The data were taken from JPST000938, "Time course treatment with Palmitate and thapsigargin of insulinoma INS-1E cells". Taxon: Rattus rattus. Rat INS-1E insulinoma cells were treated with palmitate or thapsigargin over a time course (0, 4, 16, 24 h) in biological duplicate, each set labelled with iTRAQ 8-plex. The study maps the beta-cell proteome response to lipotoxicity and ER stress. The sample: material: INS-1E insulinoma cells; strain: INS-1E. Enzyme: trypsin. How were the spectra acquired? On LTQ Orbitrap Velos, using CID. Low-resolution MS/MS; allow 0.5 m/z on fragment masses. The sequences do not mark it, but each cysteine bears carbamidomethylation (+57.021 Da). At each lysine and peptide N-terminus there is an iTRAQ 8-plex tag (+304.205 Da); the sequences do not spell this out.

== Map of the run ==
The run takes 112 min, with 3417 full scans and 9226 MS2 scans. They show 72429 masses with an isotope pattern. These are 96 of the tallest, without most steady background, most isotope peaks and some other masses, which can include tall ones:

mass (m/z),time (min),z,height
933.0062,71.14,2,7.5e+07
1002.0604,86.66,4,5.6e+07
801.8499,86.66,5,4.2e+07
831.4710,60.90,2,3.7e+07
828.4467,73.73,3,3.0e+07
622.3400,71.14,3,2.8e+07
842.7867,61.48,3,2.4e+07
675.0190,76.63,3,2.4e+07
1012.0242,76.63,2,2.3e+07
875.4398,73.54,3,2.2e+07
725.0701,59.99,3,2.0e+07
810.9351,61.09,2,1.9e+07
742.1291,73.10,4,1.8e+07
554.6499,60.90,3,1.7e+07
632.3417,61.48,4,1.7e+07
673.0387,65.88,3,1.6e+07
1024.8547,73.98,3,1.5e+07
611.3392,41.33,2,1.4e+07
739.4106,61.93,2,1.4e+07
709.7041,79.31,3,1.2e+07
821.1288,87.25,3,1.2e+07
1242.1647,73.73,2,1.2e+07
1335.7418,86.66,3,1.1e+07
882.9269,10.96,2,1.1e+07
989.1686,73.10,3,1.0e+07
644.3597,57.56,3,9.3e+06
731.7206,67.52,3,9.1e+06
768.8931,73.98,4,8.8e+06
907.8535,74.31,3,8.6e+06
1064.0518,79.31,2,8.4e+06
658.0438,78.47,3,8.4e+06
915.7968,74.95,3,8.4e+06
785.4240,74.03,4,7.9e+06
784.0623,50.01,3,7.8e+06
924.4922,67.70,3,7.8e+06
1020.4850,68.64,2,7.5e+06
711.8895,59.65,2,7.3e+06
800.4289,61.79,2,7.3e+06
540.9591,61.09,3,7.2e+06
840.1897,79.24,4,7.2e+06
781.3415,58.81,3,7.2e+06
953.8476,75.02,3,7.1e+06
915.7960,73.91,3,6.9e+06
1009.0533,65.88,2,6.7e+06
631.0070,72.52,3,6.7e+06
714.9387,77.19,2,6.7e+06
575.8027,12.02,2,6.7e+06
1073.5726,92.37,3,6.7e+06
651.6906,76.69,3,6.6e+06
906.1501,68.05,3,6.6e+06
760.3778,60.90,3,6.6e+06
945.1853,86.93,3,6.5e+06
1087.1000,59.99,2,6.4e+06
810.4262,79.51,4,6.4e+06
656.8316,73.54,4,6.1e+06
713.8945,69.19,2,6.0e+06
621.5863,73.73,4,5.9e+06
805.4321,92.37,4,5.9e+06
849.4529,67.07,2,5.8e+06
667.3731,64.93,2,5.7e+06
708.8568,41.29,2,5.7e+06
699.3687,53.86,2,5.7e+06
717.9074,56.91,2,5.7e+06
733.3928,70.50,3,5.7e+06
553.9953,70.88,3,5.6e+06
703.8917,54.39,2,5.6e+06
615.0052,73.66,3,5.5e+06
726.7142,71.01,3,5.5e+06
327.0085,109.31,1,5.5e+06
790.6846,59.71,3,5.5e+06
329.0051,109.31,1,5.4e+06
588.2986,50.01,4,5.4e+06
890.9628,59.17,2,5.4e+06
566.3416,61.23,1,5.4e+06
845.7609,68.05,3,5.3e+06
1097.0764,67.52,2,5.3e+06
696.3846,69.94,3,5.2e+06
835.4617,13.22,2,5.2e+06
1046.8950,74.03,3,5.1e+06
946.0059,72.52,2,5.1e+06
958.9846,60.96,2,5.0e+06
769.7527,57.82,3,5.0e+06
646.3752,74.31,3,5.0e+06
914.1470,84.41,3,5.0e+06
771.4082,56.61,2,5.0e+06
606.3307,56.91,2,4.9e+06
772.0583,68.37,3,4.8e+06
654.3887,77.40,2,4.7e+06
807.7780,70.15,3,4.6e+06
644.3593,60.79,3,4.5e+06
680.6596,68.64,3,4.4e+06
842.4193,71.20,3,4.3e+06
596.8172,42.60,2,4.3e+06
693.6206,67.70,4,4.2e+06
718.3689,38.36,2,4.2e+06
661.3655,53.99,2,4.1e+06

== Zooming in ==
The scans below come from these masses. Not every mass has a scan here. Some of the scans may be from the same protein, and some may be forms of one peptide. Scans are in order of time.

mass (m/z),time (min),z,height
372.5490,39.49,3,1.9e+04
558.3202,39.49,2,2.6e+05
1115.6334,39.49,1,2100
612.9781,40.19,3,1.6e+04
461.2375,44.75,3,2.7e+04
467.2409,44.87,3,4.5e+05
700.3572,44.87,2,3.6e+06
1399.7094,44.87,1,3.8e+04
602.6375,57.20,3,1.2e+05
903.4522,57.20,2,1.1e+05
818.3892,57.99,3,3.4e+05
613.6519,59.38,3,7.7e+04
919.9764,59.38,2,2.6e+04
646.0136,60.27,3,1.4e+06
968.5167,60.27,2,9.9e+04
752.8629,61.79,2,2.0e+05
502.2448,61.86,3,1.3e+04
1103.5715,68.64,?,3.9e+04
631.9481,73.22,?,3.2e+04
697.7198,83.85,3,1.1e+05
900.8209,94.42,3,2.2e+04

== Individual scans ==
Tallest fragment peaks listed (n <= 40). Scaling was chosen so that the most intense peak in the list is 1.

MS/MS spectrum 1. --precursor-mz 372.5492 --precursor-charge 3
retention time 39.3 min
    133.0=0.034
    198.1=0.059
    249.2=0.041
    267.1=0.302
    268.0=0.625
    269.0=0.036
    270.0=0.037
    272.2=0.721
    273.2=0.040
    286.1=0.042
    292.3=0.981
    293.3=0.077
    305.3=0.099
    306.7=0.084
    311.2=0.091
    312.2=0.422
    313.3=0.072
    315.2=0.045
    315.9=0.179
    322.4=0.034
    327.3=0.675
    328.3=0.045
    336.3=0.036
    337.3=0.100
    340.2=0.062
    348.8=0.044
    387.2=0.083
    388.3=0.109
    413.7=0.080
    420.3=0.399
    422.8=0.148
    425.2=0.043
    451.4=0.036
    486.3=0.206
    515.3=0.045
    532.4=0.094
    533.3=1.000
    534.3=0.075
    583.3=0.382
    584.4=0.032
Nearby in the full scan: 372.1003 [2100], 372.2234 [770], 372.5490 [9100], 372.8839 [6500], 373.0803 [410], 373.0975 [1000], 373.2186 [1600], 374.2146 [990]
Marked peaks: 272.2 is y2 +PR; 387.2 is y3 +D; 486.3 is y4 +V; 583.3 is y5 +P; 292.3 is y5++; 348.8 is y6++ +L; 420.3 is b1 +D; 533.3 is b2 +L; 315.9 is b3++ +P; 422.8 is b5++ +VD; 515.3 is b2-H2O; 534.3 is b2 iso1; 584.4 is y5 iso1
Peptide call: DLPVDPR, probability 99%
Source protein: MIA SH3 domain ER export factor 3 (Mia3, A0ABK0LMS4, Rattus norvegicus)

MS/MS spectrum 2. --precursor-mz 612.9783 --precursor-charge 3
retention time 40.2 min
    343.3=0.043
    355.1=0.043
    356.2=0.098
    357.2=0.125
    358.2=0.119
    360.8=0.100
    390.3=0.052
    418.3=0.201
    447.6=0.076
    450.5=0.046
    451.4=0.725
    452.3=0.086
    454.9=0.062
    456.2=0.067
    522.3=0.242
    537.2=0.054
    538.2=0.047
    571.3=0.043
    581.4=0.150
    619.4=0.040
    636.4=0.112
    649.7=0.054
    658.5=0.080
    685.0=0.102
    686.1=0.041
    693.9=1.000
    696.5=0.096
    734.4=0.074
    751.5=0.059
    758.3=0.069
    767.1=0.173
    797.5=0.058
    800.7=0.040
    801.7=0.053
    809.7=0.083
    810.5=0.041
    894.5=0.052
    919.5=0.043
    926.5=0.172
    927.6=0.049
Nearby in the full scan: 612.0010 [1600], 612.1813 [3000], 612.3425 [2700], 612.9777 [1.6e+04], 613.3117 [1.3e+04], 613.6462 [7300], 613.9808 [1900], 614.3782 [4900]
Marked peaks: 451.4 is y1 +K; 522.3 is y2 +A; 636.4 is y3 +N; 751.5 is y4 +D; 456.2 is y5++ +C; 571.3 is y7++ +TE; 418.3 is b1 +L; 581.4 is b2 +Y; 696.5 is b3 +D; 797.5 is b4 +T; 926.5 is b5 +E; 658.5 is b8++ +CDN; 693.9 is b9++ +A; 619.4 is y3-NH3; 734.4 is y4-NH3; 894.5 is y5-NH3; 454.9 is b5-H2O++; 685.0 is b9-H2O++; 452.3 is y1 iso1; 927.6 is b5 iso1
Peptide call: LYDTECDNAK, probability 99%
Source protein: Gamma-aminobutyric acid type B receptor subunit 2 (Gabbr2, O88871, Rattus norvegicus)

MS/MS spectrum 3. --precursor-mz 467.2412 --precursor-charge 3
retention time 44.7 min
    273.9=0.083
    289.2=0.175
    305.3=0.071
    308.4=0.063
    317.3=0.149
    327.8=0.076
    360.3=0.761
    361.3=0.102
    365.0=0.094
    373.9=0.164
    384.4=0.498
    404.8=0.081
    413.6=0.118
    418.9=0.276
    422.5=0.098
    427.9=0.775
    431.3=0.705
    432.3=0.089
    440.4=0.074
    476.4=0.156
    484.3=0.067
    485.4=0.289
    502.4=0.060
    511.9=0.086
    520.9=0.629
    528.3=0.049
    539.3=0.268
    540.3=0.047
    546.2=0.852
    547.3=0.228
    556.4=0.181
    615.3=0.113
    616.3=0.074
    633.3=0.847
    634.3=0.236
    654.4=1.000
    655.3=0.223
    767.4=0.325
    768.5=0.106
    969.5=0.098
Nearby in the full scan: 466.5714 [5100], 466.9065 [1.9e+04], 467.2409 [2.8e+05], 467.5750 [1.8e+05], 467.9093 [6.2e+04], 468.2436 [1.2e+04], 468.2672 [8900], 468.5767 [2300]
Marked peaks: 289.2 is y2 +NR; 360.3 is y3 +A; 546.2 is y5 +DA; 273.9 is y5++; 633.3 is y6 +S; 317.3 is y6++; 373.9 is y7++ +L; 539.3 is b2 +YA; 654.4 is b3 +D; 327.8 is b3++; 767.4 is b4 +L; 384.4 is b4++; 427.9 is b5++ +S; 969.5 is b6 +D; 485.4 is b6++; 520.9 is b7++ +A; 556.4 is b8++ +A; 528.3 is y5-H2O; 615.3 is y6-H2O; 308.4 is y6-H2O++; 365.0 is y7-H2O++; 422.5 is y8-H2O++; 418.9 is b5-H2O++; 476.4 is b6-H2O++; 511.9 is b7-H2O++; 440.4 is a1; 431.3 is y4 or y8++; 361.3 is y3 iso1; 540.3 is b2 iso1; 547.3 is y5 iso1; 634.3 is y6 iso1; 655.3 is b3 iso1; 768.5 is b4 iso1
Peptide call: YADLSDAANR, probability 99%
Source protein: Peripherin (Prph, P21807, Rattus norvegicus)

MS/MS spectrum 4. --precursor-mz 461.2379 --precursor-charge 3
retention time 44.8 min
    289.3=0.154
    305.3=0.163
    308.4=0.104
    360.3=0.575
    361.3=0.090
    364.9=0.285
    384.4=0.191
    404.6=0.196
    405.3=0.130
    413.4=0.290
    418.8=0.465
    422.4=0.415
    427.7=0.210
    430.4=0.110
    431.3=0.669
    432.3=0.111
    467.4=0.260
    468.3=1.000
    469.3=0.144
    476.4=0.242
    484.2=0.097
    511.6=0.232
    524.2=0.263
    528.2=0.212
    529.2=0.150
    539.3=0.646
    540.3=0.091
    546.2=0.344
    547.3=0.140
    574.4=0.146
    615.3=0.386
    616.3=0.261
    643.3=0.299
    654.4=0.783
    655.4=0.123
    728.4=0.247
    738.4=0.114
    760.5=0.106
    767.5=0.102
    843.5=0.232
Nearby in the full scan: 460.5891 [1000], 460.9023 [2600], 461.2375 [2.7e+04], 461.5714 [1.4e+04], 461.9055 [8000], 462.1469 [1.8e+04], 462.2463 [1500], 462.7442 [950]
Compared with scan 3, this peptide measures about 18.01 Da lighter. The peaks in common include that scan's b2, b3, b4, y2, y3 and y5. Moved by the same mass, divided by the ion's charge: that scan's b5++ to 418.8, b6++ to 476.4, y6 to 615.3, y6++ to 308.4, y7++ to 364.9.
Marked peaks: 289.3 is y2 +NR; 360.3 is y3 +A; 431.3 is y4 +A; 546.2 is y5 +D; 615.3 is y6 +S[Dehydrated]; 308.4 is y6++; 728.4 is y7 +L; 364.9 is y7++; 843.5 is y8 +D; 422.4 is y8++; 468.3 is b1 +Y; 539.3 is b2 +A; 654.4 is b3 +D; 767.5 is b4 +L; 418.8 is b5++ +S[Dehydrated]; 476.4 is b6++ +D; 467.4 is b6-H2O++; 361.3 is y3 iso1; 432.3 is y4 iso1; 469.3 is b1 iso1; 540.3 is b2 iso1; 655.4 is b3 iso1
Peptide call: YADLS[Dehydrated]DAANR, probability 65%; YADLSD[Dehydrated]AANR, probability 20%
The fragments leave the site open.
Source protein: Peripherin (Prph, P21807, Rattus norvegicus)

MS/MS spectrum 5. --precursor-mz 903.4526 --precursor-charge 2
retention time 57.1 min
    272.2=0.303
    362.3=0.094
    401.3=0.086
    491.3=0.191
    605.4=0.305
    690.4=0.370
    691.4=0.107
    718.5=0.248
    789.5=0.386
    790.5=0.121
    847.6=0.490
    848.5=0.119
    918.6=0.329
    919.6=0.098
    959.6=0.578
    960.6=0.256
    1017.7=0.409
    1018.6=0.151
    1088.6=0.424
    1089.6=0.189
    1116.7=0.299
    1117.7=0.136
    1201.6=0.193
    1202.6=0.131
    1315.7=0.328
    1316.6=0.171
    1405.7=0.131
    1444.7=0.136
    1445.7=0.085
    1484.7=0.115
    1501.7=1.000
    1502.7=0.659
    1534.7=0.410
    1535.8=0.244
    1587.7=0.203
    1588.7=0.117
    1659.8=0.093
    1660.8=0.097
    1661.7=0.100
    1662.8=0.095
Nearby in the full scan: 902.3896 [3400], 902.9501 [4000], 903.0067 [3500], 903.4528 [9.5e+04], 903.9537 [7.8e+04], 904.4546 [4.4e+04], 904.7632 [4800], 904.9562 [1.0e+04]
Marked peaks: 272.2 is y2 +PR; 401.3 is y3 +E; 690.4 is y5 +CE; 789.5 is y6 +V; 959.6 is y8 +AV; 1088.6 is y9 +E; 1201.6 is y10 +L; 1315.7 is y11 +N; 1444.7 is y12 +E; 362.3 is b1 +G; 491.3 is b2 +E; 605.4 is b3 +N; 718.5 is b4 +L; 847.6 is b5 +E; 918.6 is b6 +A; 1017.7 is b7 +V; 1116.7 is b8 +V; 1405.7 is b10 +CE; 1534.7 is b11 +E; 691.4 is y5 iso1; 790.5 is y6 iso1; 848.5 is b5 iso1; 919.6 is b6 iso1; 960.6 is y8 iso1; 1018.6 is b7 iso1; 1089.6 is y9 iso1; 1117.7 is b8 iso1; 1202.6 is y10 iso1; 1316.6 is y11 iso1; 1445.7 is y12 iso1; 1535.8 is b11 iso1
Peptide call: GENLEAVVCEEPR, probability 99%
Source protein: CD99 antigen-like protein 2 (Cd99l2, Q8R1R5, Rattus norvegicus)

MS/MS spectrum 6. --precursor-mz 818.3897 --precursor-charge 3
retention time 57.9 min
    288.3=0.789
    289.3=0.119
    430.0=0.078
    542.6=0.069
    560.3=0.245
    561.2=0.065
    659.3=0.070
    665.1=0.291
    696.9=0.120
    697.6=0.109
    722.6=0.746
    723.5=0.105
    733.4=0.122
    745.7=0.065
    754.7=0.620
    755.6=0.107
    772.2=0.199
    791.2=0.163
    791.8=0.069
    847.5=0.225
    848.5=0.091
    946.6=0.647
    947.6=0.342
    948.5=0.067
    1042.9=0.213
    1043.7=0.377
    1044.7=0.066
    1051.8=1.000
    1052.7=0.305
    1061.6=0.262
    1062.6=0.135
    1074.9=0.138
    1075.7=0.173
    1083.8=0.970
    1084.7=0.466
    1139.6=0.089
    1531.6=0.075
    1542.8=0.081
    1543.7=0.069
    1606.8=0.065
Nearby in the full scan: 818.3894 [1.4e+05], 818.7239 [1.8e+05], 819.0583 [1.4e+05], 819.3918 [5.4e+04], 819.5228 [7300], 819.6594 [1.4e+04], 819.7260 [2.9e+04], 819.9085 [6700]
Marked peaks: 288.3 is y2 +LR; 847.5 is y6; 946.6 is y7 +V; 1061.6 is y8 +D; 1531.6 is y12; 696.9 is b9++; 754.7 is b10++ +D; 1606.8 is b11 +V; 1083.8 is b15++; 733.4 is y5-NH3; 745.7 is b10-H2O++; 1074.9 is b15-H2O++ or b15-NH3++; 848.5 is y6 iso1; 947.6 is y7 iso1; 1062.6 is y8 iso1
Peptide call: SM[Oxidation]NLRPEEDDVPW[Dioxidation]EDLR, probability 35%
Source protein: N-alpha-acetyltransferase 25, NatB auxiliary subunit (Naa25, Q6QI44, Rattus norvegicus), if the peptide is right

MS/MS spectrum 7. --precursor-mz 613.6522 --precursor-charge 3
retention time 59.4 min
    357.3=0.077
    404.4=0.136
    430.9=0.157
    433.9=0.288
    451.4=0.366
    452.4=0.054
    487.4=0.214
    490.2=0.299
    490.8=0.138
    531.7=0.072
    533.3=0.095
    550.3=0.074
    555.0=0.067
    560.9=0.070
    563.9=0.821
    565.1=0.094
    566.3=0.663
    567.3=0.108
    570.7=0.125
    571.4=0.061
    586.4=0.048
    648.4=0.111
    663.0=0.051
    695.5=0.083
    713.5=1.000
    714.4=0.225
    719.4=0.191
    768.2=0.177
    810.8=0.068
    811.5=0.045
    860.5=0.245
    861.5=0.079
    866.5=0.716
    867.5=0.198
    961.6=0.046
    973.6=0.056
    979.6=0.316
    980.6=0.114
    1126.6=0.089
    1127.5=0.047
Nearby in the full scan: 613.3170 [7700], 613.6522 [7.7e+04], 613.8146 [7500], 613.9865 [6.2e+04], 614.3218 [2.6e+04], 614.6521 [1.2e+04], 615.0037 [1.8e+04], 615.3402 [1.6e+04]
Marked peaks: 451.4 is y1 +K; 566.3 is y2 +D; 713.5 is y3 +F; 357.3 is y3++; 860.5 is y4 +M[Oxidation]; 430.9 is y4++; 973.6 is y5 +L; 487.4 is y5++; 560.9 is y6++ +M[Oxidation]; 404.4 is b1 +V; 533.3 is b2 +E; 648.4 is b3 +D; 719.4 is b4 +A; 866.5 is b5 +M[Oxidation]; 433.9 is b5++; 979.6 is b6 +L; 490.2 is b6++; 1126.6 is b7 +M[Oxidation]; 563.9 is b7++; 695.5 is y3-H2O; 961.6 is b6-H2O; 555.0 is b7-H2O++; 452.4 is y1 iso1; 567.3 is y2 iso1; 714.4 is y3 iso1; 861.5 is y4 iso1; 867.5 is b5 iso1; 980.6 is b6 iso1; 1127.5 is b7 iso1
Peptide call: VEDAM[Oxidation]LM[Oxidation]FDK, probability 99%
Source protein: Musashi RNA-binding protein 2 (Msi2, A0A8I6GG20, Rattus norvegicus)

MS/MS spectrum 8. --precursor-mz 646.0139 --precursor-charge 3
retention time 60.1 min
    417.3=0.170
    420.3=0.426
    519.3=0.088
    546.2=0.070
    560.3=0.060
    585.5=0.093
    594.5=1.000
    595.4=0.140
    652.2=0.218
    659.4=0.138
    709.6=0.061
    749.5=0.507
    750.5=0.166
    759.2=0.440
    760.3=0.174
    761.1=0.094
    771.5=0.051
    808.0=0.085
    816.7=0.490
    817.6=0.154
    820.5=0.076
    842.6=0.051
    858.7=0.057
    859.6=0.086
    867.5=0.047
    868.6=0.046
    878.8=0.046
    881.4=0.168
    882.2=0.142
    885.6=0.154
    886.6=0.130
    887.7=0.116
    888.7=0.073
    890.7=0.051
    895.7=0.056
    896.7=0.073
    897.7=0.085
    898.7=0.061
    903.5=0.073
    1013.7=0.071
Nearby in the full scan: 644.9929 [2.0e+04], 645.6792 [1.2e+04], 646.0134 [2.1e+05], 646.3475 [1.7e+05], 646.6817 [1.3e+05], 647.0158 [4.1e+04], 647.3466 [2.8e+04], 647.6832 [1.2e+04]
Marked peaks: 417.3 is y3 +LER; 546.2 is y4 +E; 659.4 is y5 +L; 594.5 is y10++; 652.2 is y11++ +D; 709.6 is y12++ +D; 759.2 is y13++ +V; 420.3 is b1 +D; 519.3 is b2 +V; 749.5 is b4 +DD; 820.5 is b5 +A; 816.7 is b12++; 881.4 is b13++ +E; 885.6 is y7-NH3; 585.5 is y10-H2O++; 903.5 is b6-H2O; 808.0 is b12-H2O++; 750.5 is b4 iso1
Peptide call: DVDDATLSRLELER, probability 99%
Source protein: Peripherin (Prph, P21807, Rattus norvegicus)

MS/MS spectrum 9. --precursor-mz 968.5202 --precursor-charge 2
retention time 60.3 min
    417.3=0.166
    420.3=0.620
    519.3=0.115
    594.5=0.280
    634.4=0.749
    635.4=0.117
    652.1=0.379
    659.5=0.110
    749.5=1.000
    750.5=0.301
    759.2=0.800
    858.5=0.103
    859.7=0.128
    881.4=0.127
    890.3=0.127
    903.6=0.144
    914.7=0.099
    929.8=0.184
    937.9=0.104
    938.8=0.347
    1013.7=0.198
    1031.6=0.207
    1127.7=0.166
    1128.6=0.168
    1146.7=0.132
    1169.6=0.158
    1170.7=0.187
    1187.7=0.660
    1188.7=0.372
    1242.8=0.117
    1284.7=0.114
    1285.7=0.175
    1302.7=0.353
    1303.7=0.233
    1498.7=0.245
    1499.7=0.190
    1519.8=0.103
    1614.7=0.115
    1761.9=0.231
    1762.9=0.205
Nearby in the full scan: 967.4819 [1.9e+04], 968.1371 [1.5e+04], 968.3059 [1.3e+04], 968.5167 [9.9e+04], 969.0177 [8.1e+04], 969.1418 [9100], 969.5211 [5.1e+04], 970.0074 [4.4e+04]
The same neutral mass as scan 8, in a different charge state and at about the same time. Recurring here: that scan's b2, b4, b13++, y3, y5, y10++, y11++ and y13++.
Marked peaks: 417.3 is y3 +LER; 659.5 is y5 +LE; 1187.7 is y10; 594.5 is y10++; 1302.7 is y11 +D; 652.1 is y11++; 759.2 is y13++ +VD; 420.3 is b1 +D; 519.3 is b2 +V; 634.4 is b3 +D; 749.5 is b4 +D; 1519.8 is b11; 1761.9 is b13 +LE; 881.4 is b13++; 1170.7 is y10-NH3; 1284.7 is y11-H2O; 1285.7 is y11-NH3; 903.6 is b6-H2O; 635.4 is b3 iso1; 750.5 is b4 iso1; 1188.7 is y10 iso1; 1303.7 is y11 iso1; 1762.9 is b13 iso1
Peptide call: DVDDATLSRLELER, probability 99%
Source protein: Peripherin (Prph, P21807, Rattus norvegicus)

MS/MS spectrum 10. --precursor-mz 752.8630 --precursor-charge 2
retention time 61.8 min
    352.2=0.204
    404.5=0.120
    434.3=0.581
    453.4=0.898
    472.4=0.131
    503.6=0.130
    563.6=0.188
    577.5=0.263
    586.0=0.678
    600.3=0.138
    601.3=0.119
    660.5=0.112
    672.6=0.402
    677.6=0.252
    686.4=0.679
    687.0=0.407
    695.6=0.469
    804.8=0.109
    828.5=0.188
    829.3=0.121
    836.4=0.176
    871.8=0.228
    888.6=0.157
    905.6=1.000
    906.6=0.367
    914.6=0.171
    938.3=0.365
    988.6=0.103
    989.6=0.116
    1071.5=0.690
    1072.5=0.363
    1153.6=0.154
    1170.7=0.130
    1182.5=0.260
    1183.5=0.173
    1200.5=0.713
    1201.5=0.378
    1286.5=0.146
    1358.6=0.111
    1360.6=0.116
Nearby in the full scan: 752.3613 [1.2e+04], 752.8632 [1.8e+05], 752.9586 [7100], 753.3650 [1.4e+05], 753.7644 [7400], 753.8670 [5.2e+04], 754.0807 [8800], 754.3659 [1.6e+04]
Marked peaks: 352.2 is y2 +W[Dioxidation]D; 600.3 is y4 +TF; 828.5 is y6 +LD; 1071.5 is y8 +SR; 434.3 is b1 +E; 677.6 is b3 +SR; 905.6 is b5 +LD; 453.4 is b5++; 1153.6 is b7 +TF; 577.5 is b7++; 686.4 is b8++ +W[Dioxidation]; 660.5 is b3-NH3; 888.6 is b5-NH3; 988.6 is b6-H2O; 989.6 is b6-NH3; 906.6 is b5 iso1; 1072.5 is y8 iso1
Peptide call: ESRLDTFW[Dioxidation]D, probability 90%
Source protein: Zinc finger, MYND-type containing 8 (Zmynd8, A0A8I5XZV4, Rattus norvegicus)

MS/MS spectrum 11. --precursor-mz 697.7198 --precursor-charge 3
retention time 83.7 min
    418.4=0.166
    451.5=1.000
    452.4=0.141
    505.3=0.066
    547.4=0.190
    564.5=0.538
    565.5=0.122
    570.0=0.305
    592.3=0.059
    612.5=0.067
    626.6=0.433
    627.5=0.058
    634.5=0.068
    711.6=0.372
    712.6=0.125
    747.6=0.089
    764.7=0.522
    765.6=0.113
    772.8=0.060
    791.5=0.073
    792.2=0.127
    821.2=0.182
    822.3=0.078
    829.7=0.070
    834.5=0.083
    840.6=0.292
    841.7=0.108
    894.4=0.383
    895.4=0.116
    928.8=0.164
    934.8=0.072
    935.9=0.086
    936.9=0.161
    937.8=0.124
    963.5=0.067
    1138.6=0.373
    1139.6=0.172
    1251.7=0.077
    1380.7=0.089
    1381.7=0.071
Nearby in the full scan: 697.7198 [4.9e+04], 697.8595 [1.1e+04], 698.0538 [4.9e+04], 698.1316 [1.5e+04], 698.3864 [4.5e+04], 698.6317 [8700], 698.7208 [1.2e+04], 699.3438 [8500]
Marked peaks: 451.5 is y1 +K; 564.5 is y2 +L; 711.6 is y3 +F; 840.6 is y4 +E; 418.4 is b1 +I; 547.4 is b2 +E; 634.5 is b3 +S; 747.6 is b4 +L; 894.4 is b5 +M[Oxidation]; 505.3 is b6++ +D; 1138.6 is b7 +E; 570.0 is b7++; 1251.7 is b8 +I; 626.6 is b8++; 1380.7 is b9 +E; 764.7 is b10++ +F; 821.2 is b11++ +L; 452.4 is y1 iso1; 565.5 is y2 iso1; 712.6 is y3 iso1; 841.7 is y4 iso1; 895.4 is b5 iso1; 1139.6 is b7 iso1; 1381.7 is b9 iso1
Peptide call: IESLM[Oxidation]DEIEFLK, probability 99%
Source protein: Peripherin (Prph, P21807, Rattus norvegicus)

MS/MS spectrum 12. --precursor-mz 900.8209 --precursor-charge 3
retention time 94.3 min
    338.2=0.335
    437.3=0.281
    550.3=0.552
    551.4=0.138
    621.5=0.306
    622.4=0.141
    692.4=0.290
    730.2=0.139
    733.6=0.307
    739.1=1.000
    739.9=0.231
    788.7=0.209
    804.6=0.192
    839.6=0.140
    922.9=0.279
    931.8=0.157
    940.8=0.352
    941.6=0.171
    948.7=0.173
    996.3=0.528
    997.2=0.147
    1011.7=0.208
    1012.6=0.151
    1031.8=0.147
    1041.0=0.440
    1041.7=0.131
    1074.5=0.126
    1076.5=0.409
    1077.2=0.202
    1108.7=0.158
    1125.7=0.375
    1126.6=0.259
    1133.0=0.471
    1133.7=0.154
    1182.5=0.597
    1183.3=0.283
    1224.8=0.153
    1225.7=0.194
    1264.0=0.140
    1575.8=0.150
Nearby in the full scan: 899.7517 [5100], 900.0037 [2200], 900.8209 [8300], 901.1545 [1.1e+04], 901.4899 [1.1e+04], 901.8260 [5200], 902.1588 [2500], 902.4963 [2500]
Marked peaks: 338.2 is y2 +YR; 437.3 is y3 +V; 550.3 is y4 +L; 621.5 is y5 +A; 692.4 is y6 +A; 839.6 is y7 +F; 940.8 is y8 +T; 1011.7 is y9 +A; 1125.7 is y10 +N; 1224.8 is y11 +V; 733.6 is b4; 804.6 is b5 +A; 948.7 is b7 +GS; 739.1 is b12++; 1575.8 is b13 +V; 788.7 is b13++; 931.8 is b16++ +NAT; 1041.0 is b18++ +FA; 1076.5 is b19++ +A; 1133.0 is b20++ +L; 1182.5 is b21++ +V; 1264.0 is b22++ +Y; 1108.7 is y10-NH3; 730.2 is b12-H2O++; 996.3 is b17-H2O++; 1031.8 is b18-H2O++ or b8-H2O; 551.4 is y4 iso1; 622.4 is y5 iso1; 941.6 is y8 iso1; 1012.6 is y9 iso1; 1126.6 is y10 iso1
Peptide call: TDIVAGSTIDQAVNATFAALVYR, probability 99%
Source protein: Zinc finger ZZ-type and EF-hand domain containing 1 (Zzef1, D3ZG78, Rattus norvegicus)

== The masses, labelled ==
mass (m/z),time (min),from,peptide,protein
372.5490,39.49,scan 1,DLPVDPR,Mia3
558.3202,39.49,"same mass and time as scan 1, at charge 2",DLPVDPR,Mia3
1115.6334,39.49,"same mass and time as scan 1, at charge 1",DLPVDPR,Mia3
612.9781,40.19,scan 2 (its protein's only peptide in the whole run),LYDTECDNAK,Gabbr2 (rests on one peptide)
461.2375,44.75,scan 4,YADLS[Dehydrated]DAANR (site uncertain),Prph
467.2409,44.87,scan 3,YADLSDAANR,Prph
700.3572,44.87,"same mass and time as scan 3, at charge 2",YADLSDAANR,Prph
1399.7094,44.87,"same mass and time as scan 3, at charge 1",YADLSDAANR,Prph
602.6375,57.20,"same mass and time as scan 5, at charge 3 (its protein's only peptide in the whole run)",GENLEAVVCEEPR,Cd99l2 (rests on one peptide)
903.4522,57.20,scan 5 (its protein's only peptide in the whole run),GENLEAVVCEEPR,Cd99l2 (rests on one peptide)
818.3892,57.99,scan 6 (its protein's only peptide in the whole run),SM[Oxidation]NLRPEEDDVPW[Dioxidation]EDLR (only a guess),"Naa25, if the peptide is right (rests on one peptide)"
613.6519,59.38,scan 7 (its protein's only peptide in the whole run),VEDAM[Oxidation]LM[Oxidation]FDK,Msi2 (rests on one peptide)
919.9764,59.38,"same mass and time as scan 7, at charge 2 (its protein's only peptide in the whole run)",VEDAM[Oxidation]LM[Oxidation]FDK,Msi2 (rests on one peptide)
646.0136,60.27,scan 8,DVDDATLSRLELER,Prph
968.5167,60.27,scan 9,DVDDATLSRLELER,Prph
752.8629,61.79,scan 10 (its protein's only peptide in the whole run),ESRLDTFW[Dioxidation]D,Zmynd8 (rests on one peptide)
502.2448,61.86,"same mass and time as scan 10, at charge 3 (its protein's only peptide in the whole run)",ESRLDTFW[Dioxidation]D,Zmynd8 (rests on one peptide)
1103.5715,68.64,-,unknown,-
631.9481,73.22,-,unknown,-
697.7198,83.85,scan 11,IESLM[Oxidation]DEIEFLK,Prph
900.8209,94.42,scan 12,TDIVAGSTIDQAVNATFAALVYR,Zzef1

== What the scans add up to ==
- Scans 3, 4, 8, 9 and 11: 3 peptides of Peripherin (Prph, P21807, Rattus norvegicus). These scans cover residues 200-213, 215-226 and 288-297 of its 468 residues.